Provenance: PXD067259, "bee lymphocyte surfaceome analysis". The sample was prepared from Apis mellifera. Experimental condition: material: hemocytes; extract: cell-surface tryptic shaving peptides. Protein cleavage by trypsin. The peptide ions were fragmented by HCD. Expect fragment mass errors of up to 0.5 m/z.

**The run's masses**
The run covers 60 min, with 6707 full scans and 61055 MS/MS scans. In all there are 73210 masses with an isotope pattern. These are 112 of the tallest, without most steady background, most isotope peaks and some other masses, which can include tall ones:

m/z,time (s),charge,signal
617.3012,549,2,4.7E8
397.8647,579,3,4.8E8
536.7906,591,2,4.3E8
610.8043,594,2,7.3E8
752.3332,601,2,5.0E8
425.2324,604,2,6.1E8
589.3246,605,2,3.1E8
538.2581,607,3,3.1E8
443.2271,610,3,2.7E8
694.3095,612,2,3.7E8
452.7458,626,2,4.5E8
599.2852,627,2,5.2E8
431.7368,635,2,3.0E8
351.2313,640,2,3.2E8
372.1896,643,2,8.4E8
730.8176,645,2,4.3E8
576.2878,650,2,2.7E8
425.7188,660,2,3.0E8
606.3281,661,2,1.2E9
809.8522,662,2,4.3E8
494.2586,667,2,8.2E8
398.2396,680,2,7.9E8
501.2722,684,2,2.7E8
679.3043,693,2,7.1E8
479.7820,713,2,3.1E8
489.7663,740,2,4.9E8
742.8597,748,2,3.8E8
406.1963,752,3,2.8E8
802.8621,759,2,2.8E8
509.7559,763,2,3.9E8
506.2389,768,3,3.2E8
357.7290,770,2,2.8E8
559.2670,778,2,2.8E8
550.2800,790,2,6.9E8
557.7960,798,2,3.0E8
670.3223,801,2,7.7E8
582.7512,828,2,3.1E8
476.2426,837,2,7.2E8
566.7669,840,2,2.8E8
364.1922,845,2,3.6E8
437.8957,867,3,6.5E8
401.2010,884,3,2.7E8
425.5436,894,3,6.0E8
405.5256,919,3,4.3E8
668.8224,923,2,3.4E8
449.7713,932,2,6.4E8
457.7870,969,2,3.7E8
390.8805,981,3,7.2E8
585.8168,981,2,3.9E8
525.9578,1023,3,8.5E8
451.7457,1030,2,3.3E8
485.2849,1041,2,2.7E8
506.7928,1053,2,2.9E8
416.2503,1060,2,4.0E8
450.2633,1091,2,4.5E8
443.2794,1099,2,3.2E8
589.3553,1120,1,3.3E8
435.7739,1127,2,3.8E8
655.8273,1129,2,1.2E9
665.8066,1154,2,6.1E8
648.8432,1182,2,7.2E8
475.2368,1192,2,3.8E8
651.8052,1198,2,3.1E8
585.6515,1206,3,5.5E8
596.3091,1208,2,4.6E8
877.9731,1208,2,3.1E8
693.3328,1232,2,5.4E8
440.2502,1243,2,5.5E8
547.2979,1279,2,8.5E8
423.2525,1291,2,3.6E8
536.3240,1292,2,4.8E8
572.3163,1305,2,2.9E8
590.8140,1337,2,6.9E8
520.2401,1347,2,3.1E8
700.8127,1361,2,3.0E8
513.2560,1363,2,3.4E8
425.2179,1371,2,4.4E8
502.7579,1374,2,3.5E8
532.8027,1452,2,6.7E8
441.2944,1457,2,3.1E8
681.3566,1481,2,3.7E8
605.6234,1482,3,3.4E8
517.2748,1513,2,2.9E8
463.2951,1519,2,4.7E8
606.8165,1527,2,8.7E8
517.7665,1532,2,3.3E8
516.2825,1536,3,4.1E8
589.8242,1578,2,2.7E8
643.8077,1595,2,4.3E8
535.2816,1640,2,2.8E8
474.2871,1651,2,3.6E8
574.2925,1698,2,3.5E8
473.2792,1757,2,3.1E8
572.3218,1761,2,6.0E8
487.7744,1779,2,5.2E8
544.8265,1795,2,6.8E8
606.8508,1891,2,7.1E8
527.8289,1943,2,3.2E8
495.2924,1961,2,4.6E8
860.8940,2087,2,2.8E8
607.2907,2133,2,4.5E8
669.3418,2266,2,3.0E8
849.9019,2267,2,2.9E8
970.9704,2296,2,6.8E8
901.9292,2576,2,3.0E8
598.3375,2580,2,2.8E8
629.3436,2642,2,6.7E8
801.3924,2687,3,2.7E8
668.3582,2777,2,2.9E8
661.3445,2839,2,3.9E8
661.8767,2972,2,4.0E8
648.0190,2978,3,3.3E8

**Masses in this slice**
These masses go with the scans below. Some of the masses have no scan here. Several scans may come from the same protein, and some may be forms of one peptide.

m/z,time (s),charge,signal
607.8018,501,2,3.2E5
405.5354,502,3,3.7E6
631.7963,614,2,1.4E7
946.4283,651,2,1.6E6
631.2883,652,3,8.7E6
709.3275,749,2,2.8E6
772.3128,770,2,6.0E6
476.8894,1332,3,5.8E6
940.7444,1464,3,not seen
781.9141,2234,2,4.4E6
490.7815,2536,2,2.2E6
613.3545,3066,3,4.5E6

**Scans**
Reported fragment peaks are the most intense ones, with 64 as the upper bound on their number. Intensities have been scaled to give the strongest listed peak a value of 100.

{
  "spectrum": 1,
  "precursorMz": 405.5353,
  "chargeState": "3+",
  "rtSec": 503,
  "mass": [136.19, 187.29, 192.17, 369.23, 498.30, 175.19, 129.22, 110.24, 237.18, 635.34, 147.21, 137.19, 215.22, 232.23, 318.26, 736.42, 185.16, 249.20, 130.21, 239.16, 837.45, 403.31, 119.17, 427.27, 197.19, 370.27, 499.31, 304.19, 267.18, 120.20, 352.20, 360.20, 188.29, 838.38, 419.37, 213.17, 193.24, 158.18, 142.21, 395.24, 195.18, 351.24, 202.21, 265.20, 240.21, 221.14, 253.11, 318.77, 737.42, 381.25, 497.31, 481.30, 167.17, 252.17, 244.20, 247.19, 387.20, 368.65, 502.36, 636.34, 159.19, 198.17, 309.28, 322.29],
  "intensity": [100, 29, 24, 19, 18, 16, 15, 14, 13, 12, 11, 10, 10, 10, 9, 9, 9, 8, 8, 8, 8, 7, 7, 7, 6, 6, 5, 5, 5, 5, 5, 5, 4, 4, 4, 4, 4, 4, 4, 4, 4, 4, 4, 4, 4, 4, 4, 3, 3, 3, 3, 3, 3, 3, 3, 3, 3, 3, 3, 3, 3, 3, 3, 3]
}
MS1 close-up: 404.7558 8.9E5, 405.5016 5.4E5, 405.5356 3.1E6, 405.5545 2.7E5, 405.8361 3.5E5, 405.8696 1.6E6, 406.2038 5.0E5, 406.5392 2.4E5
Match: YTLTTHEHGR - very high, 99%
Fragment ions:
- 136.19: Y immonium
- 369.23: y3
- 498.30: y4
- 175.19: y1
- 110.24: H immonium
- 237.18: a2
- 635.34: y5
- 215.22: y2-NH3
- 232.23: y2
- 318.26: y5²⁺
- 736.42: y6
- 185.16: y3²⁺
- 837.45: y7
- 370.27: y3 iso1
- 499.31: y4 iso1
- 352.20: y3-NH3
- 838.38: y7 iso1
- 419.37: y7²⁺
- 158.18: y1-NH3
- 265.20: b2
- 737.42: y6 iso1
- 481.30: y4-NH3
- 247.19: b2-H2O
- 636.34: y5 iso1

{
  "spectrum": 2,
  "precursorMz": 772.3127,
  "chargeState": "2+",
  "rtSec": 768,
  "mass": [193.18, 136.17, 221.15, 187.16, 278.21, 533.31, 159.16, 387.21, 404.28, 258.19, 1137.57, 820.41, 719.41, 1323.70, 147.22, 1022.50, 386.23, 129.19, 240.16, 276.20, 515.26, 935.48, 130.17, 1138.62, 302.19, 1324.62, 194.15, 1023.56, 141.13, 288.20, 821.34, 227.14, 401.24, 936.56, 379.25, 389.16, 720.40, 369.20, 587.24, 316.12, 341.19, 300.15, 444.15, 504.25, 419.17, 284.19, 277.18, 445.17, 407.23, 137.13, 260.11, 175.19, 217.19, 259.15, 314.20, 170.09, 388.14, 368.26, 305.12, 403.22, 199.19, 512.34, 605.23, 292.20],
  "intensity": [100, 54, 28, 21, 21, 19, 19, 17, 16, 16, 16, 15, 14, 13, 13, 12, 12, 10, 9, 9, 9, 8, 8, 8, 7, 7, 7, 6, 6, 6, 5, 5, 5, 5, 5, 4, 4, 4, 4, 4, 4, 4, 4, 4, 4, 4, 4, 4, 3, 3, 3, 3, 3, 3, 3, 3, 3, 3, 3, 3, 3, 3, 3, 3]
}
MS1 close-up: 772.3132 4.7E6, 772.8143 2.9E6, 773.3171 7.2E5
Match: GYGEDSDTWEQEK - very high, 99%
Fragment ions:
- 193.18: a2
- 136.17: Y immonium
- 221.15: b2
- 278.21: b3
- 533.31: y4
- 159.16: W immonium
- 387.21: y3-NH3
- 404.28: y3
- 258.19: y2-H2O
- 1137.57: y9
- 820.41: y6
- 719.41: y5
- 1323.70: y11
- 147.22: y1
- 1022.50: y8
- 386.23: y3-H2O
- 129.19: y1-H2O
- 276.20: y2
- 515.26: y4-H2O
- 935.48: y7
- 1138.62: y9 iso1
- 1324.62: y11 iso1
- 1023.56: y8 iso1
- 821.34: y6 iso1
- 936.56: y7 iso1
- 379.25: a4
- 389.16: b4-H2O
- 720.40: y5 iso1
- 504.25: b5-H2O
- 407.23: b4
- 260.11: b3-H2O
- 388.14: y3-NH3 iso1

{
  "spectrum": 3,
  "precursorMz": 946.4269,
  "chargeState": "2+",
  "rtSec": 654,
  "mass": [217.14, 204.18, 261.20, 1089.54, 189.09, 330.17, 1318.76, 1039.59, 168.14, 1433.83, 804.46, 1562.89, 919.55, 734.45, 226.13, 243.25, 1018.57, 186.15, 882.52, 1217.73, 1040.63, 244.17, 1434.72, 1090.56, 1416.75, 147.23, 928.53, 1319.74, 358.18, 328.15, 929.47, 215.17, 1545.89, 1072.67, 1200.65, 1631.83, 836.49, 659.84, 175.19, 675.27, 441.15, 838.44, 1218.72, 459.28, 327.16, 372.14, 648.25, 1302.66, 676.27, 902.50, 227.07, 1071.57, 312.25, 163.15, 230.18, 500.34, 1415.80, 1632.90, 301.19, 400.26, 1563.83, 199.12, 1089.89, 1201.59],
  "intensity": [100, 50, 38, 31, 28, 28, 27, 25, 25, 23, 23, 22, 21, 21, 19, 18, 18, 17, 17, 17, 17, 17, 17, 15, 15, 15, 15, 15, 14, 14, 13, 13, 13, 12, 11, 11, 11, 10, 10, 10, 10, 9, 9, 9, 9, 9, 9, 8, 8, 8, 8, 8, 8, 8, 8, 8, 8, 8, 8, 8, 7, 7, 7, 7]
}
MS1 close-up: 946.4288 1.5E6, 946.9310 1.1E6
Match: SEIEDTQAVDREEENK - very high, 99%
Fragment ions:
- 217.14: b2
- 261.20: y2
- 1089.54: y9
- 189.09: a2
- 330.17: b3
- 1318.76: y11
- 1433.83: y12
- 804.46: y6
- 1562.89: y13
- 919.55: y7
- 243.25: y2-H2O
- 1018.57: y8
- 1217.73: y10
- 1434.72: y12 iso1
- 1416.75: y12-NH3
- 147.23: y1
- 1319.74: y11 iso1
- 1072.67: y9-NH3
- 1200.65: y10-NH3
- 1631.83: b14
- 659.84: y11²⁺
- 675.27: b6
- 441.15: b4-H2O
- 838.44: y14²⁺
- 1218.72: y10 iso1
- 459.28: b4
- 648.25: y5
- 902.50: y7-NH3
- 1071.57: b10-NH3 or y9-H2O
- 312.25: b3-H2O
- 1415.80: y12-H2O
- 1632.90: b14 iso1
- 1563.83: y13 iso1
- 199.12: b2-H2O
- 1201.59: y10-NH3 iso1

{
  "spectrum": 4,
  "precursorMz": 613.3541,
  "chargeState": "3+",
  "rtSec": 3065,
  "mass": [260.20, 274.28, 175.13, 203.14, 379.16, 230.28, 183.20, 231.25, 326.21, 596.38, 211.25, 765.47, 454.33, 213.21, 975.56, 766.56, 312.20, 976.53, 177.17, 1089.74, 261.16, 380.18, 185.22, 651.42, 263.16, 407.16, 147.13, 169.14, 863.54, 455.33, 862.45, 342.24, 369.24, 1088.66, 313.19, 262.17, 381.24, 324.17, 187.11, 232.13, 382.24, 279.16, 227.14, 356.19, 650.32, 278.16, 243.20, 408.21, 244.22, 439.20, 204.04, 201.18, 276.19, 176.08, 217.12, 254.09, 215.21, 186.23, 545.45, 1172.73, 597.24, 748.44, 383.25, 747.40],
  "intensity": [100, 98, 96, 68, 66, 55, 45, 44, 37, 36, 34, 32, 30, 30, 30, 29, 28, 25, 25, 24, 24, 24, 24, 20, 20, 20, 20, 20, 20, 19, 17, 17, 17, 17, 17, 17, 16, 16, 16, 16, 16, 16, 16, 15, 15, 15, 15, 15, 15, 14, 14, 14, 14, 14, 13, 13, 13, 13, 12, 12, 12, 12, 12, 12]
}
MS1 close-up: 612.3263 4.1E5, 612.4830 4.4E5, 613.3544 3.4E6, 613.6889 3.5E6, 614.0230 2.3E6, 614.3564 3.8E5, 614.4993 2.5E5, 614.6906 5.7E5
Match: KQPPALVEILNNLFNK - very low, 25%
Fragment ions:
- 326.21: a3
- 975.56: y8
- 1089.74: b10
- 147.13: y1
- 863.54: b8
- 862.45: y7
- 243.20: y2-H2O
- 545.45: b10²⁺

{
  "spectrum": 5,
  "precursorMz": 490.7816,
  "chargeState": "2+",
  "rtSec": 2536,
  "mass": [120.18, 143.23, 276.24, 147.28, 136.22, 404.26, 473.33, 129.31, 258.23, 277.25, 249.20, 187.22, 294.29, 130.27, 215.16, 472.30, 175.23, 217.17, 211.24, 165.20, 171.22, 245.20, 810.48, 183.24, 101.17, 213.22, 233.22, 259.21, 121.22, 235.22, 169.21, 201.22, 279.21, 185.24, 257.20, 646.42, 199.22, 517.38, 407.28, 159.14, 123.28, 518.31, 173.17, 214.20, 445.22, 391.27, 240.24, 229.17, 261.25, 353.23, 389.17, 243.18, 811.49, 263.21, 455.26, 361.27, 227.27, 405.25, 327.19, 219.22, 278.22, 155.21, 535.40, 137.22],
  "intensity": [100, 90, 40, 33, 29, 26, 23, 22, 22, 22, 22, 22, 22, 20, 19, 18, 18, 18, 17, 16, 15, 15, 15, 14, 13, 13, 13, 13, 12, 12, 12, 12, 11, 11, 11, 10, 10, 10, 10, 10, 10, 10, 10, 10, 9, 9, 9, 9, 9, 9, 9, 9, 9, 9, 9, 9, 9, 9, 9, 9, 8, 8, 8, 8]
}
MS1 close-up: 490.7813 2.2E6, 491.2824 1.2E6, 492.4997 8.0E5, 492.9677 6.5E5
Match: GIFQQIFK - high, 85%
Fragment ions:
- 120.18: F immonium
- 143.23: a2
- 276.24: y2-H2O
- 147.28: y1
- 294.29: y2
- 171.22: b2
- 810.48: y6
- 407.28: y3
- 811.49: y6 iso1
- 535.40: y4

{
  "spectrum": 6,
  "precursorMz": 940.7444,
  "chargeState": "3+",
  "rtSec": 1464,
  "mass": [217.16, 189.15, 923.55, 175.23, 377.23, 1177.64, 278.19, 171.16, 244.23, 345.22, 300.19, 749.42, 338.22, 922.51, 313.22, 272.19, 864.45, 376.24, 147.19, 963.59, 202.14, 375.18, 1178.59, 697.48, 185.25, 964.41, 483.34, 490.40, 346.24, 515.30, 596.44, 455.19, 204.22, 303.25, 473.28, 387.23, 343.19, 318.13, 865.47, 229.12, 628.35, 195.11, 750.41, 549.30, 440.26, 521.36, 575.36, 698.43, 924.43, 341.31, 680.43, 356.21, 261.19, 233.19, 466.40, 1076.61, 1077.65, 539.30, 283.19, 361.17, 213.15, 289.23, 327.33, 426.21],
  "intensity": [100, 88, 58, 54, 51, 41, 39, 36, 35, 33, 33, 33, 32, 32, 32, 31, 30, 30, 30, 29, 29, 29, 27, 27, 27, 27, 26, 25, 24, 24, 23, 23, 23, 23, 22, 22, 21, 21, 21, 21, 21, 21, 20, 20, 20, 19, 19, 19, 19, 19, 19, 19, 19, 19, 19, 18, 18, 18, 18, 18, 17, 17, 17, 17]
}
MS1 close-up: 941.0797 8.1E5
Match: SETSNSNSEEN[+0.9840]GVGHLTIVDNNNEMK - low, 45%; alternatively SETSNSN[+0.9840]SEENGVGHLTIVDNNNEMK - very low, 10%; alternatively SETSN[+0.9840]SNSEENGVGHLTIVDNNNEMK - very low, 10%; alternatively SETSNSNSEENGVGHLTIVDNN[+0.9840]NEMK - very low, 10%
Fragment ions for the leading candidate:
- 217.16: b2
- 189.15: a2
- 377.23: a4
- 1177.64: y10
- 278.19: y2
- 300.19: b3-H2O
- 749.42: y6
- 864.45: y7
- 147.19: y1
- 963.59: y8
- 1178.59: y10 iso1
- 697.48: b14²⁺
- 204.22: y3²⁺
- 387.23: b4-H2O
- 318.13: b3
- 865.47: y7 iso1
- 750.41: y6 iso1
- 521.36: y4
- 261.19: y2-NH3 or y4²⁺
- 1076.61: y9

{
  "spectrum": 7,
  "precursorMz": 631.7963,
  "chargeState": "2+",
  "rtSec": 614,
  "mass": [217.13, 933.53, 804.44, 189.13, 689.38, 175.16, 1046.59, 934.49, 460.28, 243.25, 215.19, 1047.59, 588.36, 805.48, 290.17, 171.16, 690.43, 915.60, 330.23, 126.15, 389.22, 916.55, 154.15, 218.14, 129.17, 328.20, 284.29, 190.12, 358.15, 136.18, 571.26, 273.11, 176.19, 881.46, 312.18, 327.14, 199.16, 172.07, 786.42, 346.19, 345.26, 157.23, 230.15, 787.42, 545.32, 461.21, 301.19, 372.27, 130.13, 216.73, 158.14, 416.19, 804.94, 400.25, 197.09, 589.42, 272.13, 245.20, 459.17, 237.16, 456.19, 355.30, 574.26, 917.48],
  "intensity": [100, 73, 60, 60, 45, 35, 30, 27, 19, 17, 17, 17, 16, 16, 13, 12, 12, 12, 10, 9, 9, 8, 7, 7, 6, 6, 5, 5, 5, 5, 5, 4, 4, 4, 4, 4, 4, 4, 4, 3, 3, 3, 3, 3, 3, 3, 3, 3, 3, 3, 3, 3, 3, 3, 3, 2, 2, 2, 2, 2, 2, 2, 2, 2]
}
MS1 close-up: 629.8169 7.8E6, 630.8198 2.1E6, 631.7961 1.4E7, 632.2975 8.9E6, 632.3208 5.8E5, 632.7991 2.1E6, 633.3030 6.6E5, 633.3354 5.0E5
Compared with scan 3, the neutral mass is about 629.26 Da lighter. Shared peaks include that scan's b2, b3 and b4. Shifted by that mass: that scan's y6 to 175.16 (y1 here), y7 to 290.17 (y2 here), y8 to 389.22 (y3 here), y9 to 460.28 (y4 here), y10 to 588.36 (y5 here).
Match: SEIEDTQAVDR - very high, 99%
Fragment ions:
- 217.13: b2
- 933.53: y8
- 804.44: y7
- 189.13: a2
- 689.38: y6
- 175.16: y1
- 1046.59: y9
- 934.49: y8 iso1
- 460.28: y4
- 1047.59: y9 iso1
- 588.36: y5
- 290.17: y2
- 690.43: y6 iso1
- 330.23: b3
- 389.22: y3
- 571.26: y5-NH3
- 273.11: y2-NH3
- 312.18: b3-H2O
- 199.16: b2-H2O
- 345.26: y6²⁺
- 157.23: y1-H2O
- 461.21: y4 iso1
- 372.27: y3-NH3
- 589.42: y5 iso1
- 272.13: y2-H2O
- 459.17: b4
- 574.26: b5

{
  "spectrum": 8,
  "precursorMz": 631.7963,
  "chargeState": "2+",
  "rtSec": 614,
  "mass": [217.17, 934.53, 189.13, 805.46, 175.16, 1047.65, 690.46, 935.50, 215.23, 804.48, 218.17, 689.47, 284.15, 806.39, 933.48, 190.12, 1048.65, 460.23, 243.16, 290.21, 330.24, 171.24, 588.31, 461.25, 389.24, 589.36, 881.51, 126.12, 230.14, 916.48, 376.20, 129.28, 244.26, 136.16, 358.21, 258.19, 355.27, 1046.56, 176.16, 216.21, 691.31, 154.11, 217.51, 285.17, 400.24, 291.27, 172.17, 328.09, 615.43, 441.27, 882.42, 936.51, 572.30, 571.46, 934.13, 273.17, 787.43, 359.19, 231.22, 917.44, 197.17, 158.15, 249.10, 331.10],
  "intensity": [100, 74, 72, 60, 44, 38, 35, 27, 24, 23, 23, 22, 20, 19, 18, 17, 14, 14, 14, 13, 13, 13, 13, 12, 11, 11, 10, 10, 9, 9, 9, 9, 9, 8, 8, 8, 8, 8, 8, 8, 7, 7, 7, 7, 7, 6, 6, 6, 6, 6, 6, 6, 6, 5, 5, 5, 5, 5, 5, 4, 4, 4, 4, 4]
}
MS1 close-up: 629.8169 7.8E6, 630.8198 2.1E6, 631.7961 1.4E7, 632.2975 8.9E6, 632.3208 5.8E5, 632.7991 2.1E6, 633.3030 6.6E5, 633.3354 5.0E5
The same precursor as scan 7 and at about the same time. Shared peaks include that scan's y1, y2, y3, y4, y6, y7, y8 and y9.
Match: SEIEDTQAVDR - very high, 99%
Fragment ions:
- 217.17: b2
- 189.13: a2
- 175.16: y1
- 804.48: y7
- 689.47: y6
- 933.48: y8
- 460.23: y4
- 290.21: y2
- 330.24: b3
- 588.31: y5 or y10²⁺
- 389.24: y3
- 916.48: y8-NH3
- 1046.56: y9
- 441.27: b4-H2O
- 273.17: y2-NH3
- 787.43: y7-NH3
- 917.44: y8-NH3 iso1
- 158.15: y1-NH3

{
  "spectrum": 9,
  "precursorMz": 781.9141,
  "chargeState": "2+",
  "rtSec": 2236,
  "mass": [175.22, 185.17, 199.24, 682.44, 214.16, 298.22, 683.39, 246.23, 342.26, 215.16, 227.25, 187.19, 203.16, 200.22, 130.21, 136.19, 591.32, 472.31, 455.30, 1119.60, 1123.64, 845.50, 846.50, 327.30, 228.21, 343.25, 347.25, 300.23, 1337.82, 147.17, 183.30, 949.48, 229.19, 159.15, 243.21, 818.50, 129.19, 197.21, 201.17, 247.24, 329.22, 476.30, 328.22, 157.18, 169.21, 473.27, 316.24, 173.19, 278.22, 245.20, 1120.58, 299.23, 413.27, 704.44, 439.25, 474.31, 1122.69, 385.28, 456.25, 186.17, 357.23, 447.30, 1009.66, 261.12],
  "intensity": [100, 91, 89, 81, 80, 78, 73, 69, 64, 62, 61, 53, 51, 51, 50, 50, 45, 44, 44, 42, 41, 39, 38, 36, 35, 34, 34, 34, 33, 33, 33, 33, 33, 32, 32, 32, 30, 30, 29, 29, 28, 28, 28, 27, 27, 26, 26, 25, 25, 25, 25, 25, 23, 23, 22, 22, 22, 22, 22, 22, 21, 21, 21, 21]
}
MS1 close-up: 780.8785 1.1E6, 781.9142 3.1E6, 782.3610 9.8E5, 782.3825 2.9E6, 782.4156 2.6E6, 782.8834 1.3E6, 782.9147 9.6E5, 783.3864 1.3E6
Match: IIDVNYYPIPEAR - very high, 99%
Fragment ions:
- 175.22: y1
- 199.24: a2
- 682.44: y6
- 246.23: y2
- 342.26: b3
- 227.25: b2
- 136.19: Y immonium
- 472.31: y4
- 845.50: y7
- 157.18: y1-H2O
- 413.27: a4
- 1122.69: y9
- 357.23: y3-H2O

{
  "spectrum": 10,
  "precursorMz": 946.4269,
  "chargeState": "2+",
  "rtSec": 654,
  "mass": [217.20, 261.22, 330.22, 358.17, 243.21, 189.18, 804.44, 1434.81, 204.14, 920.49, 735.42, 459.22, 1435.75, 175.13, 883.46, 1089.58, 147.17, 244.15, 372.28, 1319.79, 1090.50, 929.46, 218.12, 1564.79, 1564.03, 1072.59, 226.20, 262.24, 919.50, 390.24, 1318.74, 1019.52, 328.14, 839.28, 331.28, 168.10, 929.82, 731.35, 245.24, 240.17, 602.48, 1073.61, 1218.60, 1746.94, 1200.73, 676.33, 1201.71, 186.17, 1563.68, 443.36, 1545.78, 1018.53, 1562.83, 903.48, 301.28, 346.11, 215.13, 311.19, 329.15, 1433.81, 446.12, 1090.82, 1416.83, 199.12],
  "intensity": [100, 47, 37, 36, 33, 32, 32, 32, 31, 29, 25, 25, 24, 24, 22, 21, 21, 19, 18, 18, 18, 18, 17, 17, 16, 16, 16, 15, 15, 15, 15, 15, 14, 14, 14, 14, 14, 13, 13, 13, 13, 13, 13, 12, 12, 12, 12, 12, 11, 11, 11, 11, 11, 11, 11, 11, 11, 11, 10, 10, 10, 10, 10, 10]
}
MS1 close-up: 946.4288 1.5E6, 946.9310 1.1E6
Same precursor as scan 3 and at about the same time. The peaks in common include that scan's y2, y6, y7, y8, y9, y11, y12 and y13.
Match: SEIEDTQAVDREEENK - very high, 99%
Fragment ions:
- 217.20: b2
- 261.22: y2
- 330.22: b3
- 243.21: y2-H2O
- 189.18: a2
- 804.44: y6
- 459.22: b4
- 1089.58: y9
- 147.17: y1
- 372.28: y3-H2O
- 1090.50: y9 iso1
- 1072.59: y9-NH3
- 919.50: y7
- 390.24: y3
- 1318.74: y11
- 1073.61: y9-NH3 iso1
- 1563.68: y13 iso1
- 1545.78: y13-NH3
- 1018.53: y8
- 1562.83: y13
- 1433.81: y12
- 199.12: b2-H2O

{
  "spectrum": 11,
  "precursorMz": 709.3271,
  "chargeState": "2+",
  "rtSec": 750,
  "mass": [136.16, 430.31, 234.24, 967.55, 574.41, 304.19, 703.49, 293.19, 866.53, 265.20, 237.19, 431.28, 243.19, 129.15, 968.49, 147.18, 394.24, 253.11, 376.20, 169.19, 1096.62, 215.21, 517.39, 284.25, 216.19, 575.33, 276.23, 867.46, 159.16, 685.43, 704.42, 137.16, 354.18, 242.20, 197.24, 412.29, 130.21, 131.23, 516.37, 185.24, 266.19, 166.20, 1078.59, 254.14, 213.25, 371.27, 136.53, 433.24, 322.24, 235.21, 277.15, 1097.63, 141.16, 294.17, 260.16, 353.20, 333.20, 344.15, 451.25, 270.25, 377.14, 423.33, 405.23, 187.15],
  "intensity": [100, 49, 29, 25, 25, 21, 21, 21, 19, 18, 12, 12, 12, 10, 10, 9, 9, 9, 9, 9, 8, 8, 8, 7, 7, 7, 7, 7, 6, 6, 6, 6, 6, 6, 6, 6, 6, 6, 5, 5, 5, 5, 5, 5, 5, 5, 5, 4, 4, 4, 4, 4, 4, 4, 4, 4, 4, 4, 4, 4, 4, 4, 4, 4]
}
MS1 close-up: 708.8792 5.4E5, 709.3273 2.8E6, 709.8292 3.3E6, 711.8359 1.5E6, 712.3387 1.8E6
Match: GTYETYEGSPVSK - very high, 99%
Fragment ions:
- 136.16: Y immonium
- 430.31: y4
- 234.24: y2
- 967.55: y9
- 574.41: y6
- 304.19: b3-H2O
- 703.49: y7
- 866.53: y8
- 431.28: y4 iso1
- 129.15: y1-H2O
- 968.49: y9 iso1
- 147.18: y1
- 1096.62: y10
- 517.39: y5
- 575.33: y6 iso1
- 867.46: y8 iso1
- 159.16: b2
- 685.43: y7-H2O
- 704.42: y7 iso1
- 412.29: y4-H2O
- 1078.59: y10-H2O
- 433.24: b4-H2O
- 322.24: b3
- 1097.63: y10 iso1
- 141.16: b2-H2O
- 333.20: y3
- 451.25: b4
- 423.33: a4

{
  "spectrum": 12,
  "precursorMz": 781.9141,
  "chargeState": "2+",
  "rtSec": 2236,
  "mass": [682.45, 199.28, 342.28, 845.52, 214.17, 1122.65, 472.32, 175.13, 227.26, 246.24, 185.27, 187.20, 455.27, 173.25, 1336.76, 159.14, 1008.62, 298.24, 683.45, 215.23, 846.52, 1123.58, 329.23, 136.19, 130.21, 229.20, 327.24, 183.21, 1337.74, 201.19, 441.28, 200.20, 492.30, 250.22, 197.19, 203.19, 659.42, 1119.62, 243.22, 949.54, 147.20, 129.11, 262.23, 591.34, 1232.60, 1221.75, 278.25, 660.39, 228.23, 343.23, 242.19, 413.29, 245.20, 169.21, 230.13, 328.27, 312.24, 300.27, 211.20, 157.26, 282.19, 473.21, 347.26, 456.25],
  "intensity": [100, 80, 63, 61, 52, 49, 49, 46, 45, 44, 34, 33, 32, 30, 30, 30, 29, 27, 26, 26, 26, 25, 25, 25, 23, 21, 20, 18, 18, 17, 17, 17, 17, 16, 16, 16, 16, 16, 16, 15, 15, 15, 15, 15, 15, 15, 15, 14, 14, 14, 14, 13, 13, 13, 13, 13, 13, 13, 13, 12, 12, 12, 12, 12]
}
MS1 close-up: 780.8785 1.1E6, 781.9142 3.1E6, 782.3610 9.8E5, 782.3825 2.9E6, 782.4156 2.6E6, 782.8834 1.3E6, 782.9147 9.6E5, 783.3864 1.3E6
The same precursor as scan 9 and at about the same time. Recurring here: scan 9's b2, b3, y1, y2, y4, y6, y7 and y9.
Match: IIDVNYYPIPEAR - very high, 99%
Fragment ions:
- 682.45: y6
- 199.28: a2
- 342.28: b3
- 845.52: y7
- 1122.65: y9
- 472.32: y4
- 175.13: y1
- 227.26: b2
- 246.24: y2
- 455.27: y4-NH3
- 1336.76: y11
- 1008.62: y8
- 683.45: y6 iso1
- 846.52: y7 iso1
- 1123.58: y9 iso1
- 136.19: Y immonium
- 229.20: y2-NH3
- 1337.74: y11 iso1
- 441.28: b4
- 1221.75: y10
- 413.29: a4
- 157.26: y1-H2O
- 473.21: y4 iso1
- 456.25: y4-NH3 iso1

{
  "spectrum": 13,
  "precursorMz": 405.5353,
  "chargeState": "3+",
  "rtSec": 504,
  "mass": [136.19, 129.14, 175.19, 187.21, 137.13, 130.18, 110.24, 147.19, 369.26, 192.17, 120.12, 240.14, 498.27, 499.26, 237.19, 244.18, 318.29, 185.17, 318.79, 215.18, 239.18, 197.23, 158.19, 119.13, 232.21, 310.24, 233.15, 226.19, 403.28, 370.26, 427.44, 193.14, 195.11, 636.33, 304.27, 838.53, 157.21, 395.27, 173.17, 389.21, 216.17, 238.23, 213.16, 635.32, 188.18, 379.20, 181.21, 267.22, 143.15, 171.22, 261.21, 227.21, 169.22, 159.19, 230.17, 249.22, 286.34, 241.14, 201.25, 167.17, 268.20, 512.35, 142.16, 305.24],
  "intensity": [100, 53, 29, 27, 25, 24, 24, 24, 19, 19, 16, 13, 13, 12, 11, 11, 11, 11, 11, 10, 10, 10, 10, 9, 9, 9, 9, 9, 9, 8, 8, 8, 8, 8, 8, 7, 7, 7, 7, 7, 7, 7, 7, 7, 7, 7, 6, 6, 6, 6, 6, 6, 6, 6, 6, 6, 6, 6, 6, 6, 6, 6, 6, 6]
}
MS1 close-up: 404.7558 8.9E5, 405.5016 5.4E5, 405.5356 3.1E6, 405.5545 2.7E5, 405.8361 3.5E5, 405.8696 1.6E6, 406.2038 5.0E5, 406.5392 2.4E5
The same precursor as scan 1 and at about the same time. Shared peaks include that scan's y1, y2, y3, y3²⁺, y4, y5 and y5²⁺.
Match: YTLTTHEHGR - high, 95%
Fragment ions:
- 136.19: Y immonium
- 175.19: y1
- 110.24: H immonium
- 369.26: y3
- 498.27: y4
- 237.19: a2
- 318.29: y5²⁺
- 185.17: y3²⁺
- 215.18: y2-NH3
- 158.19: y1-NH3
- 232.21: y2
- 157.21: y1-H2O
- 635.32: y5

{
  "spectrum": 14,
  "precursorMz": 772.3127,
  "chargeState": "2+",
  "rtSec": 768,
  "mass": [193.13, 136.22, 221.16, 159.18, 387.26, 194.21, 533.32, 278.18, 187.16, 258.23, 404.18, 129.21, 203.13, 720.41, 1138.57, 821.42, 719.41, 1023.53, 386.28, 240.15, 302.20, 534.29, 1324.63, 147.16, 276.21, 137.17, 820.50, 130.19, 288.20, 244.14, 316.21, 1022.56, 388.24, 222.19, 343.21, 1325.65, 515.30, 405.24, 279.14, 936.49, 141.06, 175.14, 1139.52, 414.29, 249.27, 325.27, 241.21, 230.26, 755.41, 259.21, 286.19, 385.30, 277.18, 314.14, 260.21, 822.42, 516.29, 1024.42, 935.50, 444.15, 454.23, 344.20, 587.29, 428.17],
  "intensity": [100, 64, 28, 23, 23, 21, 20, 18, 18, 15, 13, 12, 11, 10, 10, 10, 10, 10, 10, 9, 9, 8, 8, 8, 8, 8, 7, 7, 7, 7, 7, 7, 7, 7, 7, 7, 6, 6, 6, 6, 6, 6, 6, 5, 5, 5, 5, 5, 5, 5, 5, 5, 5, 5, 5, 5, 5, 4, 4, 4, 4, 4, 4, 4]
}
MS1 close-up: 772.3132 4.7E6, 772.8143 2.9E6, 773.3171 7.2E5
The same precursor as scan 2 and at about the same time. The peaks in common include that scan's y1, y2, y3, y4, y5, y6, y7 and y8.
Match: GYGEDSDTWEQEK - very high, 99%
Fragment ions:
- 193.13: a2
- 136.22: Y immonium
- 221.16: b2
- 159.18: W immonium
- 387.26: y3-NH3
- 533.32: y4
- 278.18: b3
- 258.23: y2-H2O
- 404.18: y3
- 129.21: y1-H2O
- 203.13: b2-H2O
- 719.41: y5
- 386.28: y3-H2O
- 534.29: y4 iso1
- 147.16: y1
- 276.21: y2
- 820.50: y6
- 1022.56: y8
- 388.24: y3-NH3 iso1
- 515.30: y4-H2O
- 935.50: y7

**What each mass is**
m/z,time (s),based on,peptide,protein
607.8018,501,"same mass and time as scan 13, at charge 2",YTLTTHEHGR,Chromobox protein homolog 5 (A0A7M7LIJ1)
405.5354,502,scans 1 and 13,YTLTTHEHGR,Chromobox protein homolog 5 (A0A7M7LIJ1)
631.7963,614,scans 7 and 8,SEIEDTQAVDR,Chromobox protein homolog 5 (A0A7M7LIJ1)
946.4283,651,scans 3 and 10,SEIEDTQAVDREEENK,Chromobox protein homolog 5 (A0A7M7LIJ1)
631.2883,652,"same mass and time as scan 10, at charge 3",SEIEDTQAVDREEENK,Chromobox protein homolog 5 (A0A7M7LIJ1)
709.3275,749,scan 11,GTYETYEGSPVSK,Ribonucleoside-diphosphate reductase (A0A7M7MKN8)
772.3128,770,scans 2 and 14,GYGEDSDTWEQEK,Chromobox protein homolog 5 (A0A7M7LIJ1)
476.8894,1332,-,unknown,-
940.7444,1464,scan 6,SETSNSNSEEN[+0.9840]GVGHLTIVDNNNEMK (only a guess),"Chromobox protein homolog 5 (A0A7M7LIJ1), if the peptide is right"
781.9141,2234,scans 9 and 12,IIDVNYYPIPEAR,Ribonucleoside-diphosphate reductase (A0A7M7MKN8)
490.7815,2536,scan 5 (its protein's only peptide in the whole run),GIFQQIFK,NADH dehydrogenase [ubiquinone] 1 alpha subcomplex assembly factor 2 (A0A7M7SRW1) (rests on one peptide)
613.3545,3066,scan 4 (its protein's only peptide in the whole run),KQPPALVEILNNLFNK (only a guess),"Dynein heavy chain 8, axonemal (A0A7M7MUP1), if the peptide is right (rests on one peptide)"

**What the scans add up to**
- Scans 1, 2, 3, 7, 8, 10, 13 and 14: 4 peptides of Chromobox protein homolog 5 (727263, A0A7M7LIJ1). These scans cover residues 76-91, 146-158 and 305-314 of its 333 residues. Scan 6 may belong here too.
- Scans 9, 11 and 12: 2 peptides of Ribonucleoside-diphosphate reductase (LOC725673, A0A7M7MKN8). These scans cover residues 487-499 and 558-570 of its 822 residues.